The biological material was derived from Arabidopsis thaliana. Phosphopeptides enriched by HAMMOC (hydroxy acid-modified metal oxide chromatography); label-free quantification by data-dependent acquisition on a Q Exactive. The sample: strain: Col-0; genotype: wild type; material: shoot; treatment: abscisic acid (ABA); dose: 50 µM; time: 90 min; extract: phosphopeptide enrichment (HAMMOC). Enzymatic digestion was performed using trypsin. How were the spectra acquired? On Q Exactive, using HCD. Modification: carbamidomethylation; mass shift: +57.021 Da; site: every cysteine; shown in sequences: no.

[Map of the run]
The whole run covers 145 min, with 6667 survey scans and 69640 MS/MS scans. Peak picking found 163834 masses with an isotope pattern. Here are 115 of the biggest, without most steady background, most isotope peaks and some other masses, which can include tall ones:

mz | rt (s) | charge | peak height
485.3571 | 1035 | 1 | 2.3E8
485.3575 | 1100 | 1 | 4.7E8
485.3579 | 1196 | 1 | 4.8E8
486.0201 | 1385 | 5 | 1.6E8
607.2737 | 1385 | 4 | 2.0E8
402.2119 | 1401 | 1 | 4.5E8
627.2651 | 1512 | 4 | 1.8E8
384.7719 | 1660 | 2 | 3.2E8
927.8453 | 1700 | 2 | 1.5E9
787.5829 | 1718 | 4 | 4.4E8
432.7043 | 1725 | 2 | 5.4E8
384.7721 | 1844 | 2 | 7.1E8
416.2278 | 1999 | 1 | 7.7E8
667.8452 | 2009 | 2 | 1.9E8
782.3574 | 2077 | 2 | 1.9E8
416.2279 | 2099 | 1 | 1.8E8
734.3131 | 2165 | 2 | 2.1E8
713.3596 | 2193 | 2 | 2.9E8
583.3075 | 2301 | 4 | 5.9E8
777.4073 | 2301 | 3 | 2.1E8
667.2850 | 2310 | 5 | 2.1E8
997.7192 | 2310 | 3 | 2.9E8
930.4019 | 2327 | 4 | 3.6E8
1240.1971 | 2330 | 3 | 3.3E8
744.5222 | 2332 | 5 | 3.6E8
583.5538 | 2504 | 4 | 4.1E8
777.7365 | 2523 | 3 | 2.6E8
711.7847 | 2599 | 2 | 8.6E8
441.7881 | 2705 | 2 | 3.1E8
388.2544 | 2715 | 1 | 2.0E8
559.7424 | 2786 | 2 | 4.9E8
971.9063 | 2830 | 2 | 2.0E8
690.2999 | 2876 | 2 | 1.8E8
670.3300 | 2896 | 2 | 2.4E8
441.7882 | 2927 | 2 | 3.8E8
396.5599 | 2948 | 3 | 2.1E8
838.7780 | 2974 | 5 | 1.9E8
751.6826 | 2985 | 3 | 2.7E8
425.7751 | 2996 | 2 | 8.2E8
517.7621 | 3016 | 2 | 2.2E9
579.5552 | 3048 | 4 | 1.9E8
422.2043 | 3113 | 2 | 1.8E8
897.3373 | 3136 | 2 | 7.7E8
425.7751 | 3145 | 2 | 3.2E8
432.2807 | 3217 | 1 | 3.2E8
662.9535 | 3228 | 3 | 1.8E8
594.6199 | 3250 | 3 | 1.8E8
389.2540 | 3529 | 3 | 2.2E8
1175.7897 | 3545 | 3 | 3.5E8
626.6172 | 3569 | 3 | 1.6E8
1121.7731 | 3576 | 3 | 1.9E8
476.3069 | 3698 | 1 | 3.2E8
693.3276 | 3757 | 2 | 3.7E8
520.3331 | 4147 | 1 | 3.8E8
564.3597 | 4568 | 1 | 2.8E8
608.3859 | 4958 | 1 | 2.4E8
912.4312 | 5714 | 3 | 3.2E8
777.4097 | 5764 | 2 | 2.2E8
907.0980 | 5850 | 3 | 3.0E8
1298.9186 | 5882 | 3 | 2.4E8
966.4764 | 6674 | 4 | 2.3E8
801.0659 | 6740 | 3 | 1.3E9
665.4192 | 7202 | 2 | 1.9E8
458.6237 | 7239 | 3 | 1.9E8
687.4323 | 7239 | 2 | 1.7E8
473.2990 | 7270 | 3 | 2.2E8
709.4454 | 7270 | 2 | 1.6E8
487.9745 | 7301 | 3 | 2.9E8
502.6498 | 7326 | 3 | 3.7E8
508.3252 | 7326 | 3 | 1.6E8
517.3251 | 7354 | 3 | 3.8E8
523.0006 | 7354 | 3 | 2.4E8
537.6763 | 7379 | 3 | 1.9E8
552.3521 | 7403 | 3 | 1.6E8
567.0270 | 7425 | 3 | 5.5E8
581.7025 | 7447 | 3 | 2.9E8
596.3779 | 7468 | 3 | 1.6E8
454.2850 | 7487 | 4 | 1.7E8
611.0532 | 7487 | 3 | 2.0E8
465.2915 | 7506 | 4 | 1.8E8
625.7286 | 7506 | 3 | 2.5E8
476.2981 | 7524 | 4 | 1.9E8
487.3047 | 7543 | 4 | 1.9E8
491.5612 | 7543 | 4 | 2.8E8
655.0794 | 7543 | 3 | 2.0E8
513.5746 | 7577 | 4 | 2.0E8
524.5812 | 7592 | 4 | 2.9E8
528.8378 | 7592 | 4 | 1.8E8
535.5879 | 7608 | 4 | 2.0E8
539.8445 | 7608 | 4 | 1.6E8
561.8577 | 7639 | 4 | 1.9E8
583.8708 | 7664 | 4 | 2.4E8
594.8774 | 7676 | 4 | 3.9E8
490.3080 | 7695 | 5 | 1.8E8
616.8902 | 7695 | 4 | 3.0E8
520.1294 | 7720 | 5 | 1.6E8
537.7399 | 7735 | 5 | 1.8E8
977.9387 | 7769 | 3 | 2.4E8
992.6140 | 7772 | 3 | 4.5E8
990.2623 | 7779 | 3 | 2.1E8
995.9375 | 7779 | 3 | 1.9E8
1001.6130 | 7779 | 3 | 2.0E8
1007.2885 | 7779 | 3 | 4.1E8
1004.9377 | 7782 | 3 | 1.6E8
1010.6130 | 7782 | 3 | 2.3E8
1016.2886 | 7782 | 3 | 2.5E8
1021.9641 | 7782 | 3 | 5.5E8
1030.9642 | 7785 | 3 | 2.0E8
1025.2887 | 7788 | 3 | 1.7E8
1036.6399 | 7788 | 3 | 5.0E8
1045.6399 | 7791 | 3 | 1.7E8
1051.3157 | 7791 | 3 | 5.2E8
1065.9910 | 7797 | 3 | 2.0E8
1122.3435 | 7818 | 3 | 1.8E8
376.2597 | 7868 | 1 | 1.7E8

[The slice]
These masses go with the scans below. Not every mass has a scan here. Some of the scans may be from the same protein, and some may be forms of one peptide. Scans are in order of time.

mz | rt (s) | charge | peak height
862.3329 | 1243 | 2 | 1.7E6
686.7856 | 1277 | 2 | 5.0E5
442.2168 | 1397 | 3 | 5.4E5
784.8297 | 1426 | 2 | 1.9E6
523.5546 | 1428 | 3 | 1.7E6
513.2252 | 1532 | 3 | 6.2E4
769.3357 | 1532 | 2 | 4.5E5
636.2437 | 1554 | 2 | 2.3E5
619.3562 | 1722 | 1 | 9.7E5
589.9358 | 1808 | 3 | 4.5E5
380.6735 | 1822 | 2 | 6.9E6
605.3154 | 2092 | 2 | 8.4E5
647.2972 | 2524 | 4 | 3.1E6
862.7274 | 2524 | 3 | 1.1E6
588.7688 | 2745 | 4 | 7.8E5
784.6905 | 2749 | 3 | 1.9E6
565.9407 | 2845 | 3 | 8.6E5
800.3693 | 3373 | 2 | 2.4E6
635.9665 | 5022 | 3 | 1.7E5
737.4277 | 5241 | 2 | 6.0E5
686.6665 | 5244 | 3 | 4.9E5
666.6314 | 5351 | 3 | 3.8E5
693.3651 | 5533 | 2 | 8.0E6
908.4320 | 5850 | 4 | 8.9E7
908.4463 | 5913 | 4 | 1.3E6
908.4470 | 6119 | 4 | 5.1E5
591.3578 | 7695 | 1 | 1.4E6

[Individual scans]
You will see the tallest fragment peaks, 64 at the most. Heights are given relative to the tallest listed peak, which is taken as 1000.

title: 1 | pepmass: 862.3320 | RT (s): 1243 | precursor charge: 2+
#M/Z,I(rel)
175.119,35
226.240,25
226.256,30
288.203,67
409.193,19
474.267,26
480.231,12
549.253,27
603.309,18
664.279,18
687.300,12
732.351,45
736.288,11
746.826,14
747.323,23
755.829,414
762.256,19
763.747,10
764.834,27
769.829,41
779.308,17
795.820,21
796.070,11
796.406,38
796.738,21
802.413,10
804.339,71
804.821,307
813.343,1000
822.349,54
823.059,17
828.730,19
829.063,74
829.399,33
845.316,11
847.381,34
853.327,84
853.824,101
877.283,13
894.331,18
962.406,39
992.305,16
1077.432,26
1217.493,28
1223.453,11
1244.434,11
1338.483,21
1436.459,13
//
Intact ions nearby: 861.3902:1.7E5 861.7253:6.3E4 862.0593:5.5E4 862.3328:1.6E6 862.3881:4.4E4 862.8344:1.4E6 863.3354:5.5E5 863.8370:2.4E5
Candidate: DHRAS[+79.9663]DDDEEGEIR (0.99)
What each peak is: y1 (175.119) | y2 (288.203) | b3 (409.193) | y4 (474.267) | b4 (480.231) | b5-H3PO4 (549.253) | y5 (603.309) | b6-H3PO4 (664.279) | y12-H3PO4^2 (687.300) | y6 (732.351) | y12^2 (736.288) | y13-H3PO4^2 (755.829) | b6 (762.256) | b7-H3PO4 (779.308) | y13^2 (804.821) | precursor-H3PO4^2 (813.343) | y7 (847.381) | precursor-H2O^2 (853.327) | precursor-NH3^2 (853.824) | b7 (877.283) | b8-H3PO4 (894.331) | y8 (962.406) | b8 (992.305) | y9 (1077.432) | y11-H3PO4 (1217.493) | y10 (1244.434) | b12-H3PO4 (1338.483) | b12 (1436.459)

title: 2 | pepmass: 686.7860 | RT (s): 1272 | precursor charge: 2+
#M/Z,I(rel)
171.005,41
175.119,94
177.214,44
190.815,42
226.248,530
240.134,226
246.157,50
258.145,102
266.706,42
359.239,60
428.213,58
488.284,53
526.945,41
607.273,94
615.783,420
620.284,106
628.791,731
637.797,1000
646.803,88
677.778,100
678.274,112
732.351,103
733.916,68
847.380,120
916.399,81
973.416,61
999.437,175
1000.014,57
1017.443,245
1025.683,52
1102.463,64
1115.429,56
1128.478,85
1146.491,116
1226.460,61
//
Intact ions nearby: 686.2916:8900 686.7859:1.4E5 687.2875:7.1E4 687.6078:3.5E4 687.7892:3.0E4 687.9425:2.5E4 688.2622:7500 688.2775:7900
Candidate: KETS[+79.9663]DDEELAR (0.98)
What each peak is: y1 (175.119) | b2-H2O (240.134) | y2 (246.157) | b2 (258.145) | y3 (359.239) | b4-H3PO4 (428.213) | y4 (488.284) | precursor-H3PO4^2 (637.797) | precursor-H2O^2 (677.778) | precursor-NH3^2 (678.274) | y6 (732.351) | y7 (847.380) | y8-H3PO4 (916.399) | y9-H3PO4 (1017.443) | y9 (1115.429) | y10-H3PO4 (1146.491) | y10-H2O (1226.460)

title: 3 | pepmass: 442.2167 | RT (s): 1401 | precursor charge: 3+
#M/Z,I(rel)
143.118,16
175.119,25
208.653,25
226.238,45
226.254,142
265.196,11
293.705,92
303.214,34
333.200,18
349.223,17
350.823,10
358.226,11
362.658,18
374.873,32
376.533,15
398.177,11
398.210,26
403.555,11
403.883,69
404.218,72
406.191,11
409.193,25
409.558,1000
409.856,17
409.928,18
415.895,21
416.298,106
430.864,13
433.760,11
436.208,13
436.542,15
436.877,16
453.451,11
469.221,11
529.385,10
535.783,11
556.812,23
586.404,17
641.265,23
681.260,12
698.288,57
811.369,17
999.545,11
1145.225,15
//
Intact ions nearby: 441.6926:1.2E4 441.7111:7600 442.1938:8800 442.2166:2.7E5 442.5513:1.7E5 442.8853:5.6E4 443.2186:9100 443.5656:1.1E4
Candidate: NDRGS[+79.9663]EGLLKR (0.99)
What each peak is: y1 (175.119) | y3^2 (208.653) | y4^2 (265.196) | y5^2 (293.705) | y2 (303.214) | y6-H2O^2 (349.223) | y6^2 (358.226) | b8-H3PO4^2 (406.191) | precursor-H3PO4^3 (409.558) | y3 (416.298) | precursor-NH3^3 (436.542) | precursor-NH3^3 isotope (436.877) | y4 (529.385) | y10-H3PO4^2 (556.812) | y5 (586.404) | b6-H3PO4 (641.265) | b7-H3PO4 (698.288) | b8-H3PO4 (811.369)

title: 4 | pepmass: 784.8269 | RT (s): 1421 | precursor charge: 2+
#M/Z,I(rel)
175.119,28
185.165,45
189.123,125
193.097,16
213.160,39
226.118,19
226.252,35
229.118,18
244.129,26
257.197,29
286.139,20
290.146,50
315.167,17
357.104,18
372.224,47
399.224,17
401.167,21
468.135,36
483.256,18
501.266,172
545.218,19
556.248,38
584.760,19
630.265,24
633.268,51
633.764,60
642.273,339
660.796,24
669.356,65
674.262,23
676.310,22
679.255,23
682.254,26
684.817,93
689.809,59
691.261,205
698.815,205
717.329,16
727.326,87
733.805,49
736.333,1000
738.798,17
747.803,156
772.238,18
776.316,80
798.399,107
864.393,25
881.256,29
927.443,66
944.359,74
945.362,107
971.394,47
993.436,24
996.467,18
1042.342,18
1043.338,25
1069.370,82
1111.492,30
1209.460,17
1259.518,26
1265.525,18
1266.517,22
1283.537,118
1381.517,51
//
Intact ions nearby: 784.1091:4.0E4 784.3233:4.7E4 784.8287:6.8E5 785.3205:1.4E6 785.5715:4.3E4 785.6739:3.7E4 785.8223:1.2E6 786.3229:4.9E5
Candidate: VIADKPS[+79.9663]DEEDDR (0.90)
What each peak is: y1 (175.119) | a2 (185.165) | b2 (213.160) | y2 (290.146) | b4 (399.224) | precursor-NH3^2 (776.316) | y8-H3PO4 (944.359) | y8 (1042.342)

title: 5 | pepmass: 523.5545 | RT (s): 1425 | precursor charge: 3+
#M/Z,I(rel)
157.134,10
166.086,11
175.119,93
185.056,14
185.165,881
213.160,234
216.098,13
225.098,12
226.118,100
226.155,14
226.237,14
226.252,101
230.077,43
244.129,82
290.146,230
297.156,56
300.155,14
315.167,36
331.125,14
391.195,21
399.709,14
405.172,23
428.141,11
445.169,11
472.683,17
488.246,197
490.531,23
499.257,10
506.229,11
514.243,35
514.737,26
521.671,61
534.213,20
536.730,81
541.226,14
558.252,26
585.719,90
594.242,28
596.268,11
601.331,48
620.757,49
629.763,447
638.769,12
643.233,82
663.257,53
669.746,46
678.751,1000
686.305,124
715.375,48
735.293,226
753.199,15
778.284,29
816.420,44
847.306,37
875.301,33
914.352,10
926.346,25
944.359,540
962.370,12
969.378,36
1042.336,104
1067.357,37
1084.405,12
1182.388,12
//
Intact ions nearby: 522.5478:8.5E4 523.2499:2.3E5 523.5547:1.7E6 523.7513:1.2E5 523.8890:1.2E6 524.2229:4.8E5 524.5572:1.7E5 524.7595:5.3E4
Same neutral mass as scan 4, at another charge and at about the same time. The peaks in common include that scan's b2, y1, y2 and y8.
Candidate: VIADKPS[+79.9663]DEEDDR (0.99)
What each peak is: y1 (175.119) | a2 (185.165) | b2 (213.160) | internal KP (226.155) | internal DK (244.129) | y2 (290.146) | internal IAD (300.155) | internal ADK (315.167) | y3 (405.172) | y8-H3PO4^2 (472.683) | y12^3 (490.531) | y8^2 (521.671) | y4 (534.213) | y9-H3PO4^2 (536.730) | y9^2 (585.719) | y10-H3PO4^2 (594.242) | y11-H3PO4^2 (629.763) | y10^2 (643.233) | y5 (663.257) | y11-H2O^2 (669.746) | y11^2 (678.751) | y12-H3PO4^2 (686.305) | y12^2 (735.293) | internal PS[+79.9663]DEED (753.199) | y6 (778.284) | y7-H3PO4 (847.306) | y8-H3PO4 (944.359) | y8 (1042.336)

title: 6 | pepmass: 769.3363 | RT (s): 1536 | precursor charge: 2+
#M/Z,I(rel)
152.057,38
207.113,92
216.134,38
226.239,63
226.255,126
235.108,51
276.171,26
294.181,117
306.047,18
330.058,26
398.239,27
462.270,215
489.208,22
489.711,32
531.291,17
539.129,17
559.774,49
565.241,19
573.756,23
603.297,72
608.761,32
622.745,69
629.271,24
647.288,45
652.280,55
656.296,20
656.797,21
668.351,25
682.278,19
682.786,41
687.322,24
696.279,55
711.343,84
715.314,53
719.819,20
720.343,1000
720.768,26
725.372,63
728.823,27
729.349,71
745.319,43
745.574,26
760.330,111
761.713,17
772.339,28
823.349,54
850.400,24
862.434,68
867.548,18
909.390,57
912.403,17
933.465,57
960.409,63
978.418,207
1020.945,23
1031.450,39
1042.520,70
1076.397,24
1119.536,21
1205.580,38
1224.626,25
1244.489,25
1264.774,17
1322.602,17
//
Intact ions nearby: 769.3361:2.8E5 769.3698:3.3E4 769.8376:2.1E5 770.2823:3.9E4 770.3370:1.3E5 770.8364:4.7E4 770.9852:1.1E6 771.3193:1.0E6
Candidate: SFSGQAHGHS[+79.9663]PAFK (0.99)
What each peak is: a2 (207.113) | b2 (235.108) | y2-H2O (276.171) | y2 (294.181) | y4 (462.270) | b5-H2O (489.208) | b10-H3PO4^2 (489.711) | y5-H3PO4 (531.291) | y11-H3PO4^2 (559.774) | b12-H3PO4^2 (573.756) | y12-H3PO4^2 (603.297) | y11^2 (608.761) | b12^2 (622.745) | y5 (629.271) | b13-H3PO4^2 (647.288) | y12^2 (652.280) | y6-H3PO4 (668.351) | a7 (687.322) | b13^2 (696.279) | b7 (715.314) | precursor-H3PO4^2 (720.343) | y7-H3PO4 (725.372) | precursor-H2O^2 (760.330) | b8 (772.339) | y7 (823.349) | y8-H3PO4 (862.434) | b9 (909.390) | y9-H3PO4 (933.465) | y8 (960.409) | b10-H3PO4 (978.418) | y9 (1031.450) | b10 (1076.397) | y12-H3PO4 (1205.580) | b12 (1244.489)

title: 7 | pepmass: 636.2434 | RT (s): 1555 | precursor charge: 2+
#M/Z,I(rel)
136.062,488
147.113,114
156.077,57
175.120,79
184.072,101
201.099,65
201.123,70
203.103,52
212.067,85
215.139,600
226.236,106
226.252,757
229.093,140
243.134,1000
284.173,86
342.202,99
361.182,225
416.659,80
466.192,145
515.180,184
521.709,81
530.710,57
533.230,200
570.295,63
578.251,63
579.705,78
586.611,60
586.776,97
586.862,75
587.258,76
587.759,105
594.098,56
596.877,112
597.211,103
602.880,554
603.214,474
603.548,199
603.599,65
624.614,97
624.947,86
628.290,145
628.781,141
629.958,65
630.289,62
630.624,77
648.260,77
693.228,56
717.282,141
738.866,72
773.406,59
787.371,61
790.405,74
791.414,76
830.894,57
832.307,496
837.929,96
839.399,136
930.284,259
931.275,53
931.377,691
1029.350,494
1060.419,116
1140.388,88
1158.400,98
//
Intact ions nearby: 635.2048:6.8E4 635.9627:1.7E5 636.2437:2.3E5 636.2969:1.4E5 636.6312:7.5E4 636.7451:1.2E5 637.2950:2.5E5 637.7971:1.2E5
Candidate: IEVDS[+79.9663]DGDGER (0.99)
What each peak is: y1 (175.120) | a2 (215.139) | b2 (243.134) | b3 (342.202) | y3 (361.182) | y8-H3PO4^2 (416.659) | y9-H3PO4^2 (466.192) | y9^2 (515.180) | y10-H3PO4^2 (530.710) | y5 (533.230) | y10^2 (579.705) | precursor-H3PO4^2 (587.258) | precursor-H3PO4^2 isotope (587.759) | y6 (648.260) | y7-H3PO4 (717.282) | y8-H3PO4 (832.307) | y8 (930.284) | y9-H3PO4 (931.377) | y9 (1029.350) | y10-H3PO4 (1060.419) | y10-H2O (1140.388) | y10 (1158.400)

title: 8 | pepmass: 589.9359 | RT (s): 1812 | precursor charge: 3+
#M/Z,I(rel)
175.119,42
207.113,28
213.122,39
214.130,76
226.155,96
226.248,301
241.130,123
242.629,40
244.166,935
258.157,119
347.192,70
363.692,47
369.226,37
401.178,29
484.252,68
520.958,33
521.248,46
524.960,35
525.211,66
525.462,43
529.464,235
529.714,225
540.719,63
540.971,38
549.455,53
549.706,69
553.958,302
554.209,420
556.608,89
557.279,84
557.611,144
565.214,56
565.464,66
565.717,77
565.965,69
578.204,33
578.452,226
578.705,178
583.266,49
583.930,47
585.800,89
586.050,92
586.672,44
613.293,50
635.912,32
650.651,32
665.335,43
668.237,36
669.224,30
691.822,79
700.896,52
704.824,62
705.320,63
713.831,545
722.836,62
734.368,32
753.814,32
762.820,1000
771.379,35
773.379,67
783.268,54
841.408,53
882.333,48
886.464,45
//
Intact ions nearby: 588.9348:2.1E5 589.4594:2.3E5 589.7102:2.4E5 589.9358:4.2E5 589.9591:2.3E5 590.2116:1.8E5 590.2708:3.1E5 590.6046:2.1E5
Candidate: RTS[+79.9663]EDNVLEERDPK (0.95)
What each peak is: y2-H2O (226.155) | b2-NH3 (241.130) | y2 (244.166) | b2 (258.157) | internal ERD (401.178) | precursor-H3PO4^3 (557.279) | precursor-H3PO4^3 isotope (557.611) | precursor-H2O^3 (583.930) | b5 (669.224) | b12-H3PO4^2 (713.831) | b12-H2O^2 (753.814) | b12^2 (762.820) | y6 (773.379) | b6 (783.268) | b7 (882.333) | y7 (886.464)

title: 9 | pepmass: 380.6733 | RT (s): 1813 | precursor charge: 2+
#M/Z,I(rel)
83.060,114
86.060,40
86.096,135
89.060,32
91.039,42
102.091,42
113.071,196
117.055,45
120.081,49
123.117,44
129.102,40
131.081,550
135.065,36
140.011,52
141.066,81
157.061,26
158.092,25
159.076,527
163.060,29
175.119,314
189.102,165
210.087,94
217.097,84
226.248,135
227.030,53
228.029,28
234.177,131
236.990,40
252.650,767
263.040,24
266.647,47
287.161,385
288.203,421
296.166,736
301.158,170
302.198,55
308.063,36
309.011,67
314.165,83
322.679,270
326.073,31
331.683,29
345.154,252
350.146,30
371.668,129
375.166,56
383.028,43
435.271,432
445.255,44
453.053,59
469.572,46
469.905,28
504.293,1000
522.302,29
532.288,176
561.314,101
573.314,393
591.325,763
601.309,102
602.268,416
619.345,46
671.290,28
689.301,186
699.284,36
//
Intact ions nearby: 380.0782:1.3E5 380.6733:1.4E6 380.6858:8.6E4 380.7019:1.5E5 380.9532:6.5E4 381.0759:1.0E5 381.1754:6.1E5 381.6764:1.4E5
Candidate: no reliable match

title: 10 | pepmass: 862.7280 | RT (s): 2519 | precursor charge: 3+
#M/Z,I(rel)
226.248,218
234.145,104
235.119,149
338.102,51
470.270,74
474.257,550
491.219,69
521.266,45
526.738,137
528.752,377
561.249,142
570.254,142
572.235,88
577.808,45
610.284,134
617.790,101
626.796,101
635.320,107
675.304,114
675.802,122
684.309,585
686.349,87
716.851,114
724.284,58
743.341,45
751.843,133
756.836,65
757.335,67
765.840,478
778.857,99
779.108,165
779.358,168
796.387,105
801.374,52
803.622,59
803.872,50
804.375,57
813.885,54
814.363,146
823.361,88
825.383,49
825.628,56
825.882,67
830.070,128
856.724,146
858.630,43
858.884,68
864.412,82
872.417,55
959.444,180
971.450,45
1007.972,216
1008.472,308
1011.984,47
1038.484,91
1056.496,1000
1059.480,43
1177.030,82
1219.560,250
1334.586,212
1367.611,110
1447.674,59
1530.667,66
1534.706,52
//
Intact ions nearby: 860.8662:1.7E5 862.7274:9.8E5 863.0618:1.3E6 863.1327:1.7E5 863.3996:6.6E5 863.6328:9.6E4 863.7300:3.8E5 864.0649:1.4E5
Candidate: HPRT[+79.9663]PPTNASLDYPSADSEHVSK (0.99)
What each peak is: y2 (234.145) | b2 (235.119) | y4 (470.270) | b4-H3PO4 (474.257) | b8^2 (491.219) | b10-H3PO4^2 (521.266) | b9^2 (526.738) | y10^2 (528.752) | b10-H2O^2 (561.249) | b10^2 (570.254) | b4 (572.235) | b11-H3PO4^2 (577.808) | y11^2 (610.284) | b11-H2O^2 (617.790) | b11^2 (626.796) | b12-H3PO4^2 (635.320) | b12-H2O^2 (675.304) | b12-NH3^2 (675.802) | b12^2 (684.309) | y6 (686.349) | b13-H3PO4^2 (716.851) | b13-H2O^2 (756.836) | b13-NH3^2 (757.335) | b13^2 (765.840) | y7 (801.374) | b14^2 (814.363) | precursor-H3PO4^3 (830.070) | precursor-H2O^3 (856.724) | y8 (872.417) | y9 (959.444) | y19^2 (1007.972) | y19^2 isotope (1008.472) | y10-H2O (1038.484) | y10 (1056.496) | y11 (1219.560) | y12 (1334.586) | b12 (1367.611) | y13 (1447.674) | b13 (1530.667) | y14 (1534.706)

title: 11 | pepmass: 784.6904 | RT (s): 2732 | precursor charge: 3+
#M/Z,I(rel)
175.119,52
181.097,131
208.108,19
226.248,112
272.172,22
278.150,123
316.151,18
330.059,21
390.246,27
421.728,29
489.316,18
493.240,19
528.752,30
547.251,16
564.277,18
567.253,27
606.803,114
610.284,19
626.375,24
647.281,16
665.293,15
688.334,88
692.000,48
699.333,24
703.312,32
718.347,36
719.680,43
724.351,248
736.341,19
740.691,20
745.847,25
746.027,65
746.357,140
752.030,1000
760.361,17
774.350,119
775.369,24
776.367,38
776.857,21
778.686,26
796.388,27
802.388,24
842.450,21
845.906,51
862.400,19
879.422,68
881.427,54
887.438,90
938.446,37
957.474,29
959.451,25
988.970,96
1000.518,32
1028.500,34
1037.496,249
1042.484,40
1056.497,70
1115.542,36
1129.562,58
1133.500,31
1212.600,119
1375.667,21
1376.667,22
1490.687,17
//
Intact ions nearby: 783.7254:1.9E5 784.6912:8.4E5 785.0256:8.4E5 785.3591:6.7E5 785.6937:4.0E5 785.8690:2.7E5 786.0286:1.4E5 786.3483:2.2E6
Candidate: T[+79.9663]PPTNASLDYPSADSEHVSKR (0.99)
What each peak is: y1 (175.119) | b2-H3PO4 (181.097) | b3-H3PO4 (278.150) | internal SLD (316.151) | y3 (390.246) | y7^2 (421.728) | y4 (489.316) | b5-H3PO4 (493.240) | b6-H3PO4 (564.277) | y11^2 (606.803) | y5 (626.375) | y12^2 (688.334) | y19^3 (692.000) | y20^3 (724.351) | y13^2 (745.847) | precursor-H3PO4^3 (752.030) | precursor-H2O^3 (778.686) | y14^2 (802.388) | y7 (842.450) | y15^2 (845.906) | b9-H3PO4 (879.422) | y16^2 (881.427) | y17^2 (938.446) | y8 (957.474) | y18^2 (988.970) | y19^2 (1037.496) | b10-H3PO4 (1042.484) | y10 (1115.542) | y11 (1212.600) | y12 (1375.667) | y12 isotope (1376.667) | y13 (1490.687)

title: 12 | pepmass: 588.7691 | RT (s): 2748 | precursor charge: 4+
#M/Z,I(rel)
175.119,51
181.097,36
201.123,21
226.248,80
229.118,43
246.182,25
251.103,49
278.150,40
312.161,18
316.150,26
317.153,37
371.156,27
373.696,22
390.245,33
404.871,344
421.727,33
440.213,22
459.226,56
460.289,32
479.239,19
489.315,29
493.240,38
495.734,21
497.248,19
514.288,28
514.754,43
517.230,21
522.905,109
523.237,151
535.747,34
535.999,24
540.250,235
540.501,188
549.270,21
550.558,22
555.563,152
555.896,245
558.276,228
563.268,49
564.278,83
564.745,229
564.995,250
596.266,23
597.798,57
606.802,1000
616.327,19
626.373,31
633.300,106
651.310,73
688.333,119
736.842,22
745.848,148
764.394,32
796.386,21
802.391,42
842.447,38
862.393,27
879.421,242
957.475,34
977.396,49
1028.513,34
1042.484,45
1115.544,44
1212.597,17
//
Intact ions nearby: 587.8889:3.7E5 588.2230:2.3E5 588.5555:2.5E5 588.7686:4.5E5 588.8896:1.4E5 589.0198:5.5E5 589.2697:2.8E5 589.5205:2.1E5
The same neutral mass as scan 11, at another charge and at about the same time. Shared peaks include that scan's y7^2, y8, y10, y11, y11^2, y12^2, y13^2 and y14^2.
Candidate: T[+79.9663]PPTNASLDYPSADSEHVSKR (0.95)
What each peak is: y1 (175.119) | b2-H3PO4 (181.097) | internal SL (201.123) | internal LD (229.118) | b3-H3PO4 (278.150) | internal SLD (316.150) | internal PSAD (371.156) | y3 (390.245) | y11^3 (404.871) | y7^2 (421.727) | y12^3 (459.226) | y8^2 (479.239) | y4 (489.315) | b5-H3PO4 (493.240) | y10-H2O^2 (549.270) | y10^2 (558.276) | y15^3 (564.278) | y11-H2O^2 (597.798) | y11^2 (606.802) | y5 (626.373) | b7-H3PO4 (651.310) | y12^2 (688.333) | y13-H2O^2 (736.842) | y13^2 (745.848) | b8-H3PO4 (764.394) | y14^2 (802.391) | y7 (842.447) | b9-H3PO4 (879.421) | y8 (957.475) | b9 (977.396) | y9 (1028.513) | b10-H3PO4 (1042.484) | y10 (1115.544) | y11 (1212.597)

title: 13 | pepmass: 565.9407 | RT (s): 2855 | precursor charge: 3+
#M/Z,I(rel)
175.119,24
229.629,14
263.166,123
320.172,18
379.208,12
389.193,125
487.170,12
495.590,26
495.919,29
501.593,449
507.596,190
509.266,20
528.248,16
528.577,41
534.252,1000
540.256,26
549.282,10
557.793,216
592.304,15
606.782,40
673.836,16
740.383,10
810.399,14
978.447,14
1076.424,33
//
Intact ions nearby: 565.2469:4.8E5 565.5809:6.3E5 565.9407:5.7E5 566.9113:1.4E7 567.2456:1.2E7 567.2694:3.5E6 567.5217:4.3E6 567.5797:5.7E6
Candidate: DLKEGDEVYANVSEK (0.60); something unlisted (0.40)
What each peak is: y7 (810.399)

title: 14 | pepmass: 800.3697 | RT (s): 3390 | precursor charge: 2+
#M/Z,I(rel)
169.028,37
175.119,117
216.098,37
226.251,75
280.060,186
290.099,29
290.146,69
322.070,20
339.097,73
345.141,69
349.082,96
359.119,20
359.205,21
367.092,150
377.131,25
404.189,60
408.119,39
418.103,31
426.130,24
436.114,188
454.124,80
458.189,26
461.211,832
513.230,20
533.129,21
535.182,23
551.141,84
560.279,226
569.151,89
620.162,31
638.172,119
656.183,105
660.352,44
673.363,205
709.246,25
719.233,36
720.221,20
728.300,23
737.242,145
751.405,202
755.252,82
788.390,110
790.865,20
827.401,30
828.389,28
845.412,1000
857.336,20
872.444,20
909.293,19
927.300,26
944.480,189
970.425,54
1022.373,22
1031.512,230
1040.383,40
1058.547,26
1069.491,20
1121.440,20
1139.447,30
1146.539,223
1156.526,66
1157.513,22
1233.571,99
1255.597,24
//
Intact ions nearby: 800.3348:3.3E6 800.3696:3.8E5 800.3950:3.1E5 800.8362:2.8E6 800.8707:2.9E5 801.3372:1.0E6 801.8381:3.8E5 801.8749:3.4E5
Candidate: TNEVSVLETTS[+79.9663]PSR (0.60); TNEVSVLET[+79.9663]TSPSR (0.15); TNEVSVLETT[+79.9663]SPSR (0.10)
The fragments leave the site open.
What each peak is, assuming the first: y1 (175.119) | b2 (216.098) | b3 (345.141) | y3 (359.205) | b5-H2O (513.230) | y6 (728.300) | y7 (857.336) | b8 (872.444) | y8 (970.425) | y10-H3PO4 (1058.547) | y9 (1069.491) | y10 (1156.526) | y11 (1255.597)

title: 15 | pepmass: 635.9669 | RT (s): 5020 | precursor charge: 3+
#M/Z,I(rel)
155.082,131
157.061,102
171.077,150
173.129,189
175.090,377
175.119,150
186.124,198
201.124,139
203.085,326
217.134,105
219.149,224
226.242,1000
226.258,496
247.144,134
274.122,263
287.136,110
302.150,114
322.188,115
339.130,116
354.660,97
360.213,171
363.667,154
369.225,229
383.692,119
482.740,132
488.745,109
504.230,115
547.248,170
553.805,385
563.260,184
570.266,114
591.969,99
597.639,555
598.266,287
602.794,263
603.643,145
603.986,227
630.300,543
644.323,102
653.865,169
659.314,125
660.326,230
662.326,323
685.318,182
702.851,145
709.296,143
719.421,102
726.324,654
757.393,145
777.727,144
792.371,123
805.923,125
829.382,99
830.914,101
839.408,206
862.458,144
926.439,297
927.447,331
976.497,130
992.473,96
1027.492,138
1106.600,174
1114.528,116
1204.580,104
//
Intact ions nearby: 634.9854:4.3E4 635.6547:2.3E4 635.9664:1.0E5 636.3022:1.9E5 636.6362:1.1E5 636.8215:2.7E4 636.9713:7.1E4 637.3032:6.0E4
Candidate: MAATFVGNSTSIQEM[+15.9949]FR (0.99)
What each peak is: a2 (175.090) | y1 (175.119) | b2 (203.085) | b3 (274.122) | y2 (322.188) | y5-H2O^2 (354.660) | y5^2 (363.667) | b5-H2O (504.230) | y4 (598.266) | y5-CH4SO (662.326) | y5-NH3 (709.296) | y5 (726.324) | b8 (792.371) | y6 (839.408) | y7 (926.439) | y7 isotope (927.447) | y8 (1027.492) | y9 (1114.528)

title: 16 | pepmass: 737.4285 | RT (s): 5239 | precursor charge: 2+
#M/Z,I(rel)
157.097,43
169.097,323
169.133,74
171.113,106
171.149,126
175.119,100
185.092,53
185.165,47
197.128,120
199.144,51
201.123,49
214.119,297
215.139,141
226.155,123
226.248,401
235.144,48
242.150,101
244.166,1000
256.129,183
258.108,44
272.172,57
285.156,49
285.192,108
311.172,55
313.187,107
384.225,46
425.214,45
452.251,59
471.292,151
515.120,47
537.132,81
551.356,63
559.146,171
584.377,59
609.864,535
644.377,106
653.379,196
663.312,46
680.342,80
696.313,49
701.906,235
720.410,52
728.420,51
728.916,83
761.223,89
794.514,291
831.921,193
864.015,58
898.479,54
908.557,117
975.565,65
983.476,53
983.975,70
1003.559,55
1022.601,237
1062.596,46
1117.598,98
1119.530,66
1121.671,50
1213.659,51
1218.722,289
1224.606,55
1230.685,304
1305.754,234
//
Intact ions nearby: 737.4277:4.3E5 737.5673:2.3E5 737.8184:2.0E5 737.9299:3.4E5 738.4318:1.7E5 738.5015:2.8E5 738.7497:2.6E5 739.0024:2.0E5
Candidate: APSPVNNPLLGGIPK (0.99)
What each peak is: internal PS-CO (157.097) | b2 (169.097) | internal PV-CO (169.133) | internal LG (171.113) | internal PS (185.092) | internal PV (197.128) | internal VN (214.119) | y2-H2O (226.155) | y2 (244.166) | b3 (256.129) | internal PVN (311.172) | internal PVNN (425.214) | b5 (452.251) | y5 (471.292) | internal PLLGGI (551.356) | y6 (584.377) | y12^2 (609.864) | y13-H2O^2 (644.377) | y13^2 (653.379) | b7-NH3 (663.312) | b7 (680.342) | y14^2 (701.906) | precursor-H2O^2 (728.420) | precursor-NH3^2 (728.916) | y8 (794.514) | y9 (908.557) | a10 (975.565) | b10 (1003.559) | y10 (1022.601) | b12 (1117.598) | y11 (1121.671) | b13-NH3 (1213.659) | y12 (1218.722) | b13 (1230.685) | y13 (1305.754)

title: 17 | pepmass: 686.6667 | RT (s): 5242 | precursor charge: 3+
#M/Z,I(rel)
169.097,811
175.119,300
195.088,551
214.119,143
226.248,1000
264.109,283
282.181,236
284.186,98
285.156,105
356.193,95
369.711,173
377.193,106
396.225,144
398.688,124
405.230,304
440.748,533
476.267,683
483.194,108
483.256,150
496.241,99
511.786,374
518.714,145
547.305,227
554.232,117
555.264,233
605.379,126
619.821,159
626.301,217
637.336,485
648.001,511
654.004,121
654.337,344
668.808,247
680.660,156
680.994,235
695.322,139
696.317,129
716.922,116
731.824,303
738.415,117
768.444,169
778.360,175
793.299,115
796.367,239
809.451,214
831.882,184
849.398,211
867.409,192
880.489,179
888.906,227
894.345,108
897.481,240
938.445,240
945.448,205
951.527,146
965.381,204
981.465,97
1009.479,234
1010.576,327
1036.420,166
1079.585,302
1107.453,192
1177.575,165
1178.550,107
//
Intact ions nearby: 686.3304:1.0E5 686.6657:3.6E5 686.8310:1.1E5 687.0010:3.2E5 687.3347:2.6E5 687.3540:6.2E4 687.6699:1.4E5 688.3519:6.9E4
Candidate: PAINSIAAAAAAAATS[+79.9663]AGHADR (0.99)
What each peak is: b2 (169.097) | y1 (175.119) | internal GH (195.088) | internal AAA (214.119) | b3 (282.181) | internal AAAA (285.156) | b4 (396.225) | y8-H3PO4^2 (398.688) | y9^2 (483.194) | b5 (483.256) | y10^2 (518.714) | y11^2 (554.232) | y5 (555.264) | y6 (626.301) | precursor-H3PO4^3 (654.004) | precursor-H2O^3 (680.660) | precursor-NH3^3 (680.994) | y7-H3PO4 (695.322) | y16^2 (731.824) | b8 (738.415) | y7 (793.299) | y8-H3PO4 (796.367) | b9 (809.451) | y18^2 (831.882) | b19^2 (849.398) | y9-H3PO4 (867.409) | b10 (880.489) | y19^2 (888.906) | y8 (894.345) | y10-H3PO4 (938.445) | y20^2 (945.448) | b11 (951.527) | y9 (965.381) | y11-H3PO4 (1009.479) | y10 (1036.420) | y11 (1107.453)

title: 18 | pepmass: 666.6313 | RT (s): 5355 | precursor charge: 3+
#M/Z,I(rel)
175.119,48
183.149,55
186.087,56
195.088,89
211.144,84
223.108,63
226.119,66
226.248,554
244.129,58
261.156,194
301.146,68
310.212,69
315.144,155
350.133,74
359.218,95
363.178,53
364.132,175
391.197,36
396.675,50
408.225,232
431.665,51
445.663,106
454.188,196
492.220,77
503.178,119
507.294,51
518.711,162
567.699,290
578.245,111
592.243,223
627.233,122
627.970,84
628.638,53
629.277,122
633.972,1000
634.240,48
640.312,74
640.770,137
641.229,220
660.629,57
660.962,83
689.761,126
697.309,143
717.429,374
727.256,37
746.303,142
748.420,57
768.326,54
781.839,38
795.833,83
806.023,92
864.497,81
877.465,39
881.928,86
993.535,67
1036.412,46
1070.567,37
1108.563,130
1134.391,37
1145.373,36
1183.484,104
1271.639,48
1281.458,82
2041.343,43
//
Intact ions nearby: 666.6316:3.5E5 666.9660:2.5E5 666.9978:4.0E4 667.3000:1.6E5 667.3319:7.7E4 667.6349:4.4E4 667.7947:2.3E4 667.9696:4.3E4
Candidate: HGVS[+79.9663]EHYDEFPLVFNK (0.99)
What each peak is: internal PL-CO (183.149) | b2 (195.088) | internal PL (211.144) | y2-NH3 (244.129) | y2 (261.156) | internal PLV (310.212) | b6-H3PO4^2 (315.144) | y6^2 (359.218) | b4-H3PO4 (363.178) | b6^2 (364.132) | y3-NH3 (391.197) | b7-H3PO4^2 (396.675) | y3 (408.225) | b7^2 (445.663) | b8-H3PO4^2 (454.188) | b5-H3PO4 (492.220) | b8^2 (503.178) | y4 (507.294) | b9-H3PO4^2 (518.711) | b9^2 (567.699) | b10-H3PO4^2 (592.243) | b6-H3PO4 (629.277) | precursor-H3PO4^3 (633.972) | b11-H3PO4^2 (640.770) | b10^2 (641.229) | precursor-H2O^3 (660.629) | precursor-NH3^3 (660.962) | b11^2 (689.761) | b12-H3PO4^2 (697.309) | y6 (717.429) | b6 (727.256) | b12^2 (746.303) | b13^2 (795.833) | y7 (864.497) | y15-H3PO4^2 (881.928) | y8 (993.535) | b9-H3PO4 (1036.412) | y9 (1108.563) | b9 (1134.391) | b10-H3PO4 (1183.484) | y10 (1271.639) | b10 (1281.458)

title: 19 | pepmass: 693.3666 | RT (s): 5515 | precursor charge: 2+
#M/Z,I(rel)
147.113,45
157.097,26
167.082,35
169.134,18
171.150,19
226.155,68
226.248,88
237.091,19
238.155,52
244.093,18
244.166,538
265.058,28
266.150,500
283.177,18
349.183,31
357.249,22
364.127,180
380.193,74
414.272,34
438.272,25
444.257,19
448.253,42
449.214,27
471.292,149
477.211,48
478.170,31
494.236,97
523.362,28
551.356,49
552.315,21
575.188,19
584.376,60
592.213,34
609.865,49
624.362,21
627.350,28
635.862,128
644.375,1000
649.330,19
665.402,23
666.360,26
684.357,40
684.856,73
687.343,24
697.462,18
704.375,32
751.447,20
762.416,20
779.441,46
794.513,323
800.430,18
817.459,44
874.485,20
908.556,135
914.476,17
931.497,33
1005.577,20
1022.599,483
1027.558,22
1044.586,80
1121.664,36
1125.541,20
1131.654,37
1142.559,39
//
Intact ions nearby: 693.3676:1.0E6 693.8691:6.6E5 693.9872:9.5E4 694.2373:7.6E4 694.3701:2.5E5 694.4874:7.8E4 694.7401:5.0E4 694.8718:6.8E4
Against scan 16, the neutral mass is about 88.12 Da lighter. Recurring here: scan 16's y2, y5, y6, y8, y9, y10, y11 and y12^2. Moved by the same mass: scan 16's b5 to 364.127 (b3 here), b7 to 592.213 (b5 here), b13 to 1142.559 (b11 here).
Candidate: S[+79.9663]PVNNPLLGGIPK (0.99)
What each peak is: y1 (147.113) | b2-H3PO4 (167.082) | y2-H2O (226.155) | y2 (244.166) | b2 (265.058) | b3-H3PO4 (266.150) | y3 (357.249) | b3 (364.127) | b4-H3PO4 (380.193) | y4 (414.272) | internal NPLL (438.272) | y5 (471.292) | b4 (478.170) | b5-H3PO4 (494.236) | internal PLLGGI (551.356) | b5-NH3 (575.188) | y6 (584.376) | b5 (592.213) | y12^2 (609.865) | precursor-H3PO4^2 (644.375) | precursor-H2O^2 (684.357) | precursor-NH3^2 (684.856) | y7 (697.462) | b7-H3PO4 (704.375) | y8 (794.513) | b8-H3PO4 (817.459) | b9-H3PO4 (874.485) | y9 (908.556) | b10-H3PO4 (931.497) | y10-NH3 (1005.577) | y10 (1022.599) | b11-H3PO4 (1044.586) | y11 (1121.664) | b11-NH3 (1125.541) | b11 (1142.559)

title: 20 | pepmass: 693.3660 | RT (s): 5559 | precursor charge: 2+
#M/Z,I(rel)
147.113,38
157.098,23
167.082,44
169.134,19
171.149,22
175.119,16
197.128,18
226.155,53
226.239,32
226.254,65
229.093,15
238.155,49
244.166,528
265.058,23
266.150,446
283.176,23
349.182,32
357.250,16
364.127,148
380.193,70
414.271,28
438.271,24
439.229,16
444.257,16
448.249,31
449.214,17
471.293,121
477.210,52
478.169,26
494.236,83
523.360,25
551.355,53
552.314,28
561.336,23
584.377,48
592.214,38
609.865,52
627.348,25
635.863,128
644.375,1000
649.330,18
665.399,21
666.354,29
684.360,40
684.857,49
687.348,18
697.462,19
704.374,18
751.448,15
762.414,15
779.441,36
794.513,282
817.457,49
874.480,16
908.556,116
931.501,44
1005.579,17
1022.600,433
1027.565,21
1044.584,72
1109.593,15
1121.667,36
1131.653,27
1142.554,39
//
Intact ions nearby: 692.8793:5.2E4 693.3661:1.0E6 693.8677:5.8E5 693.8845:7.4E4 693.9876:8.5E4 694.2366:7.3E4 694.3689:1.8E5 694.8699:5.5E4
Same precursor as scan 19. Shared peaks include scan 19's y5, y6, y7, y8, y9, y10, y11 and y12^2.
Candidate: S[+79.9663]PVNNPLLGGIPK (0.99)
What each peak is: y1 (147.113) | b2-H3PO4 (167.082) | internal PV-CO (169.134) | internal PV (197.128) | y2-H2O (226.155) | internal NN (229.093) | y2 (244.166) | b2 (265.058) | b3-H3PO4 (266.150) | y3 (357.250) | b3 (364.127) | b4-H3PO4 (380.193) | y4 (414.271) | internal NPLL (438.271) | internal NNPL (439.229) | y5 (471.293) | b4 (478.169) | b5-H3PO4 (494.236) | internal PLLGGI (551.355) | y11^2 (561.336) | y6 (584.377) | b5 (592.214) | y12^2 (609.865) | precursor-H3PO4^2 (644.375) | precursor-H2O^2 (684.360) | precursor-NH3^2 (684.857) | y7 (697.462) | b7-H3PO4 (704.374) | y8 (794.513) | b8-H3PO4 (817.457) | b9-H3PO4 (874.480) | y9 (908.556) | b10-H3PO4 (931.501) | y10-NH3 (1005.579) | y10 (1022.600) | b11-H3PO4 (1044.584) | y11 (1121.667) | b11 (1142.554)

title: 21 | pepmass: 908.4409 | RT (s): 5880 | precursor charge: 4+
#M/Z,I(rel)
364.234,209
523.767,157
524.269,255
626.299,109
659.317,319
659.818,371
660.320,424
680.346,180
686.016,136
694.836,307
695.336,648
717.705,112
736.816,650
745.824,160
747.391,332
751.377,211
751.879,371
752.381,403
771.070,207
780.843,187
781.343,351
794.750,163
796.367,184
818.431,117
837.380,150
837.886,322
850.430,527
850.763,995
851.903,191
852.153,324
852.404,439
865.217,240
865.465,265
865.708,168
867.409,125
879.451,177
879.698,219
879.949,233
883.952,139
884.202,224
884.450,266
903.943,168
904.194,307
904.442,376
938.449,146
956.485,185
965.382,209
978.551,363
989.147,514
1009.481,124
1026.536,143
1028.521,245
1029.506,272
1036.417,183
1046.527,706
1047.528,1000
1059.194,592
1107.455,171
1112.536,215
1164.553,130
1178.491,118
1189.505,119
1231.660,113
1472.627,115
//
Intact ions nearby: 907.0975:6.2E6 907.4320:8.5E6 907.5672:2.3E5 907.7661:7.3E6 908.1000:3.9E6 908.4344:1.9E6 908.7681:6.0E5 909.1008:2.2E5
Compared with scan 17, this peptide measures about 1572.76 Da heavier. Recurring here: that scan's y6, y9, y10 and y11.
Candidate: LLHTFENISSESSKPAINSIAAAAAAAATS[+79.9663]AGHADR (0.70); LLHTFENISSESSKPAINSIAAAAAAAAT[+79.9663]SAGHADR (0.15)
The fragments leave the site open.
What each peak is, assuming the first: b3 (364.234) | y6 (626.299) | b19^3 (686.016) | b21^3 (747.391) | b22^3 (771.070) | b23^3 (794.750) | y8-H3PO4 (796.367) | b24^3 (818.431) | y34^4 (851.903) | y34^4 isotope (852.153) | y34^4 2nd isotope (852.404) | y9-H3PO4 (867.409) | precursor-H3PO4^4 (883.952) | precursor-H3PO4^4 isotope (884.202) | precursor-H3PO4^4 2nd isotope (884.450) | precursor-H2O^4 (903.943) | precursor-NH3^4 (904.194) | precursor-NH3^4 isotope (904.442) | y10-H3PO4 (938.449) | y9 (965.382) | y11-H3PO4 (1009.481) | b19^2 (1028.521) | y10 (1036.417) | y11 (1107.455) | y12 (1178.491)

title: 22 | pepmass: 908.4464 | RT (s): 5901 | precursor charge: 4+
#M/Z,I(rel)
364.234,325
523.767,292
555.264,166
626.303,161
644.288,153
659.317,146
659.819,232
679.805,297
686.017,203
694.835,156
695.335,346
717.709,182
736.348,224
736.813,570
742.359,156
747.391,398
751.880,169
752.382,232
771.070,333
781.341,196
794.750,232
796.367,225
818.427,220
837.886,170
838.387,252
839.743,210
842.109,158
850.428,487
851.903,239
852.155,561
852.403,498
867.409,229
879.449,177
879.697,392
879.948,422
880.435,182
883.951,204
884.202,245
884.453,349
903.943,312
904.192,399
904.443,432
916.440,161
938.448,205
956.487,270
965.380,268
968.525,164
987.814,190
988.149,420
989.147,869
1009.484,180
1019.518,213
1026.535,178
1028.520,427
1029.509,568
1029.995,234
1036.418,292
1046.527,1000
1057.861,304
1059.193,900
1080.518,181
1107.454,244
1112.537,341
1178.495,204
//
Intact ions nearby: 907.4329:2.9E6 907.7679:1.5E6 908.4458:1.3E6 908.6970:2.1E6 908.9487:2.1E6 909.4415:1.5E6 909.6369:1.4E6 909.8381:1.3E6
Against scan 17, the neutral mass is about 1572.78 Da heavier. Recurring here: scan 17's y5, y6, y9, y10 and y11.
Candidate: LLHTFENISSESSKPAINSIAAAAAAAATS[+79.9663]AGHADR (0.75); LLHTFENISSESSKPAINSIAAAAAAAAT[+79.9663]SAGHADR (0.15)
The fragments leave the site open.
What each peak is, assuming the first: b3 (364.234) | y5 (555.264) | y6 (626.303) | b19^3 (686.017) | b21^3 (747.391) | b22^3 (771.070) | b23^3 (794.750) | y8-H3PO4 (796.367) | b24^3 (818.427) | b25^3 (842.109) | y34^4 (851.903) | y34^4 isotope (852.155) | y34^4 2nd isotope (852.403) | y9-H3PO4 (867.409) | precursor-H3PO4^4 (883.951) | precursor-H3PO4^4 isotope (884.202) | precursor-H3PO4^4 2nd isotope (884.453) | precursor-H2O^4 (903.943) | precursor-NH3^4 (904.192) | precursor-NH3^4 isotope (904.443) | y10-H3PO4 (938.448) | y9 (965.380) | b8 (968.525) | y11-H3PO4 (1009.484) | b19-H2O^2 (1019.518) | b19^2 (1028.520) | y10 (1036.418) | y12-H3PO4 (1080.518) | y11 (1107.454) | y12 (1178.495)

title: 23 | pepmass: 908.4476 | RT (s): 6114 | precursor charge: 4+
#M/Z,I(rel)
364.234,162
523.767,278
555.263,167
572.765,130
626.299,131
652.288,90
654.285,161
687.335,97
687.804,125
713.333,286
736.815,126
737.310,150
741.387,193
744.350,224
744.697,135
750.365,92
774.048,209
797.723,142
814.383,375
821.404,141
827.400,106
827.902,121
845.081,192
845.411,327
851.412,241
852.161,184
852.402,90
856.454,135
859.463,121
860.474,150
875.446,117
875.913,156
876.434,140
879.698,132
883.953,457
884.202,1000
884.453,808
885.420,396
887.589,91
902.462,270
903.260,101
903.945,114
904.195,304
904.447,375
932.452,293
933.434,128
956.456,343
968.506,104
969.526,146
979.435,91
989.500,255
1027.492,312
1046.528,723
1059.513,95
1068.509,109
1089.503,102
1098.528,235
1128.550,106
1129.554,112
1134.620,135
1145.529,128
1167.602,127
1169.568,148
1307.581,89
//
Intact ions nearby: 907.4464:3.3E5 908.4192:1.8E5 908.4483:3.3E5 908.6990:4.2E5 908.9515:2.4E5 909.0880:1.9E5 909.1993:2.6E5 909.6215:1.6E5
Candidate: LLHTFENIS[+79.9663]SESSKPAINSIAAAAAAAATSAGHADR (0.35); LLHTFENISS[+79.9663]ESSKPAINSIAAAAAAAATSAGHADR (0.25); LLHTFENISSES[+79.9663]SKPAINSIAAAAAAAATSAGHADR (0.15); LLHTFENISSESS[+79.9663]KPAINSIAAAAAAAATSAGHADR (0.15)
The fragments leave the site open.
What each peak is, assuming the first: b3 (364.234) | y5 (555.263) | y6 (626.299) | y7 (713.333) | b6 (741.387) | b20^3 (750.365) | b21^3 (774.048) | b22^3 (797.723) | y8 (814.383) | b23^3 (821.404) | b24^3 (845.081) | b24^3 isotope (845.411) | b15^2 (875.913) | precursor-H3PO4^4 (883.953) | precursor-H3PO4^4 isotope (884.202) | precursor-H3PO4^4 2nd isotope (884.453) | y9 (885.420) | precursor-H2O^4 (903.945) | precursor-NH3^4 (904.195) | precursor-NH3^4 isotope (904.447) | y10 (956.456) | y22^2 (989.500) | y11 (1027.492) | b19-H2O^2 (1059.513) | b19^2 (1068.509) | y12 (1098.528) | y13 (1169.568)

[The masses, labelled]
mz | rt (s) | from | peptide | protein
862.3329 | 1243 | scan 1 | DHRAS[+79.9663]DDDEEGEIR | At1g80930/F23A5_23 (Q9SAG7)
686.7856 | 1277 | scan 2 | KETS[+79.9663]DDEELAR | At1g80930/F23A5_23 (Q9SAG7)
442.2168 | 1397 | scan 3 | NDRGS[+79.9663]EGLLKR | At1g80930/F23A5_23 (Q9SAG7)
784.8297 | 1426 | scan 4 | VIADKPS[+79.9663]DEEDDR | At1g80930/F23A5_23 (Q9SAG7)
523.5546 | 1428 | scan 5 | VIADKPS[+79.9663]DEEDDR | At1g80930/F23A5_23 (Q9SAG7)
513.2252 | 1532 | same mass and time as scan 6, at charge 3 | SFSGQAHGHS[+79.9663]PAFK | TPL
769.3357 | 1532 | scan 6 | SFSGQAHGHS[+79.9663]PAFK | TPL
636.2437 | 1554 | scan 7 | IEVDS[+79.9663]DGDGER | At1g80930/F23A5_23 (Q9SAG7)
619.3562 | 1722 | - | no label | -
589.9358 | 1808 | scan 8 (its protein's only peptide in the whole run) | RTS[+79.9663]EDNVLEERDPK | Dynein beta chain, ciliary protein (Q9LIF6) (rests on one peptide)
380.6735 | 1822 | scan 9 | no label | -
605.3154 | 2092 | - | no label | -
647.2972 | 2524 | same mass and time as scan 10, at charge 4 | HPRT[+79.9663]PPTNASLDYPSADSEHVSK | TPL
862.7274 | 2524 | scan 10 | HPRT[+79.9663]PPTNASLDYPSADSEHVSK | TPL
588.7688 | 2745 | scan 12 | T[+79.9663]PPTNASLDYPSADSEHVSKR | TPL
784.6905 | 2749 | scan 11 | T[+79.9663]PPTNASLDYPSADSEHVSKR | TPL
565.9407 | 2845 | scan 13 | DLKEGDEVYANVSEK (uncertain) | AOR, if the peptide is right
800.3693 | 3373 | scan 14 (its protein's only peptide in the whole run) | TNEVSVLETTS[+79.9663]PSR (site uncertain) | Acyl-CoA N-acyltransferase with RING/FYVE/PHD-type zinc finger protein (A0A1P8B7I1) (rests on one peptide)
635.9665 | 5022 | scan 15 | MAATFVGNSTSIQEM[+15.9949]FR | TUBB5
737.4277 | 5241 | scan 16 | APSPVNNPLLGGIPK | TPL
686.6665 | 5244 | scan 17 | PAINSIAAAAAAAATS[+79.9663]AGHADR | TPL
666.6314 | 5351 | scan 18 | HGVS[+79.9663]EHYDEFPLVFNK | At1g27190
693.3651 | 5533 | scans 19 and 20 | S[+79.9663]PVNNPLLGGIPK | TPL
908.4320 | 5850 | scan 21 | LLHTFENISSESSKPAINSIAAAAAAAATS[+79.9663]AGHADR (site uncertain) | TPL
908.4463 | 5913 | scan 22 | LLHTFENISSESSKPAINSIAAAAAAAATS[+79.9663]AGHADR (site uncertain) | TPL
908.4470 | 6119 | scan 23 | LLHTFENIS[+79.9663]SESSKPAINSIAAAAAAAATSAGHADR (site uncertain) | TPL
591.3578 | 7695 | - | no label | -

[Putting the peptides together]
- Scans 1, 2, 3, 4, 5 and 7: 5 peptides of At1g80930/F23A5_23 (At1g80930, Q9SAG7). These scans cover residues 77-87, 108-118, 181-193, 209-222 and 231-241 of its 900 residues.
- Scans 6, 10, 11, 12, 16, 17, 19, 20, 21, 22 and 23: 7 peptides of Protein TOPLESS (TPL, Q94AI7). These scans cover residues 212-226, 283-306, 326-339 and 676-711 of its 1131 residues.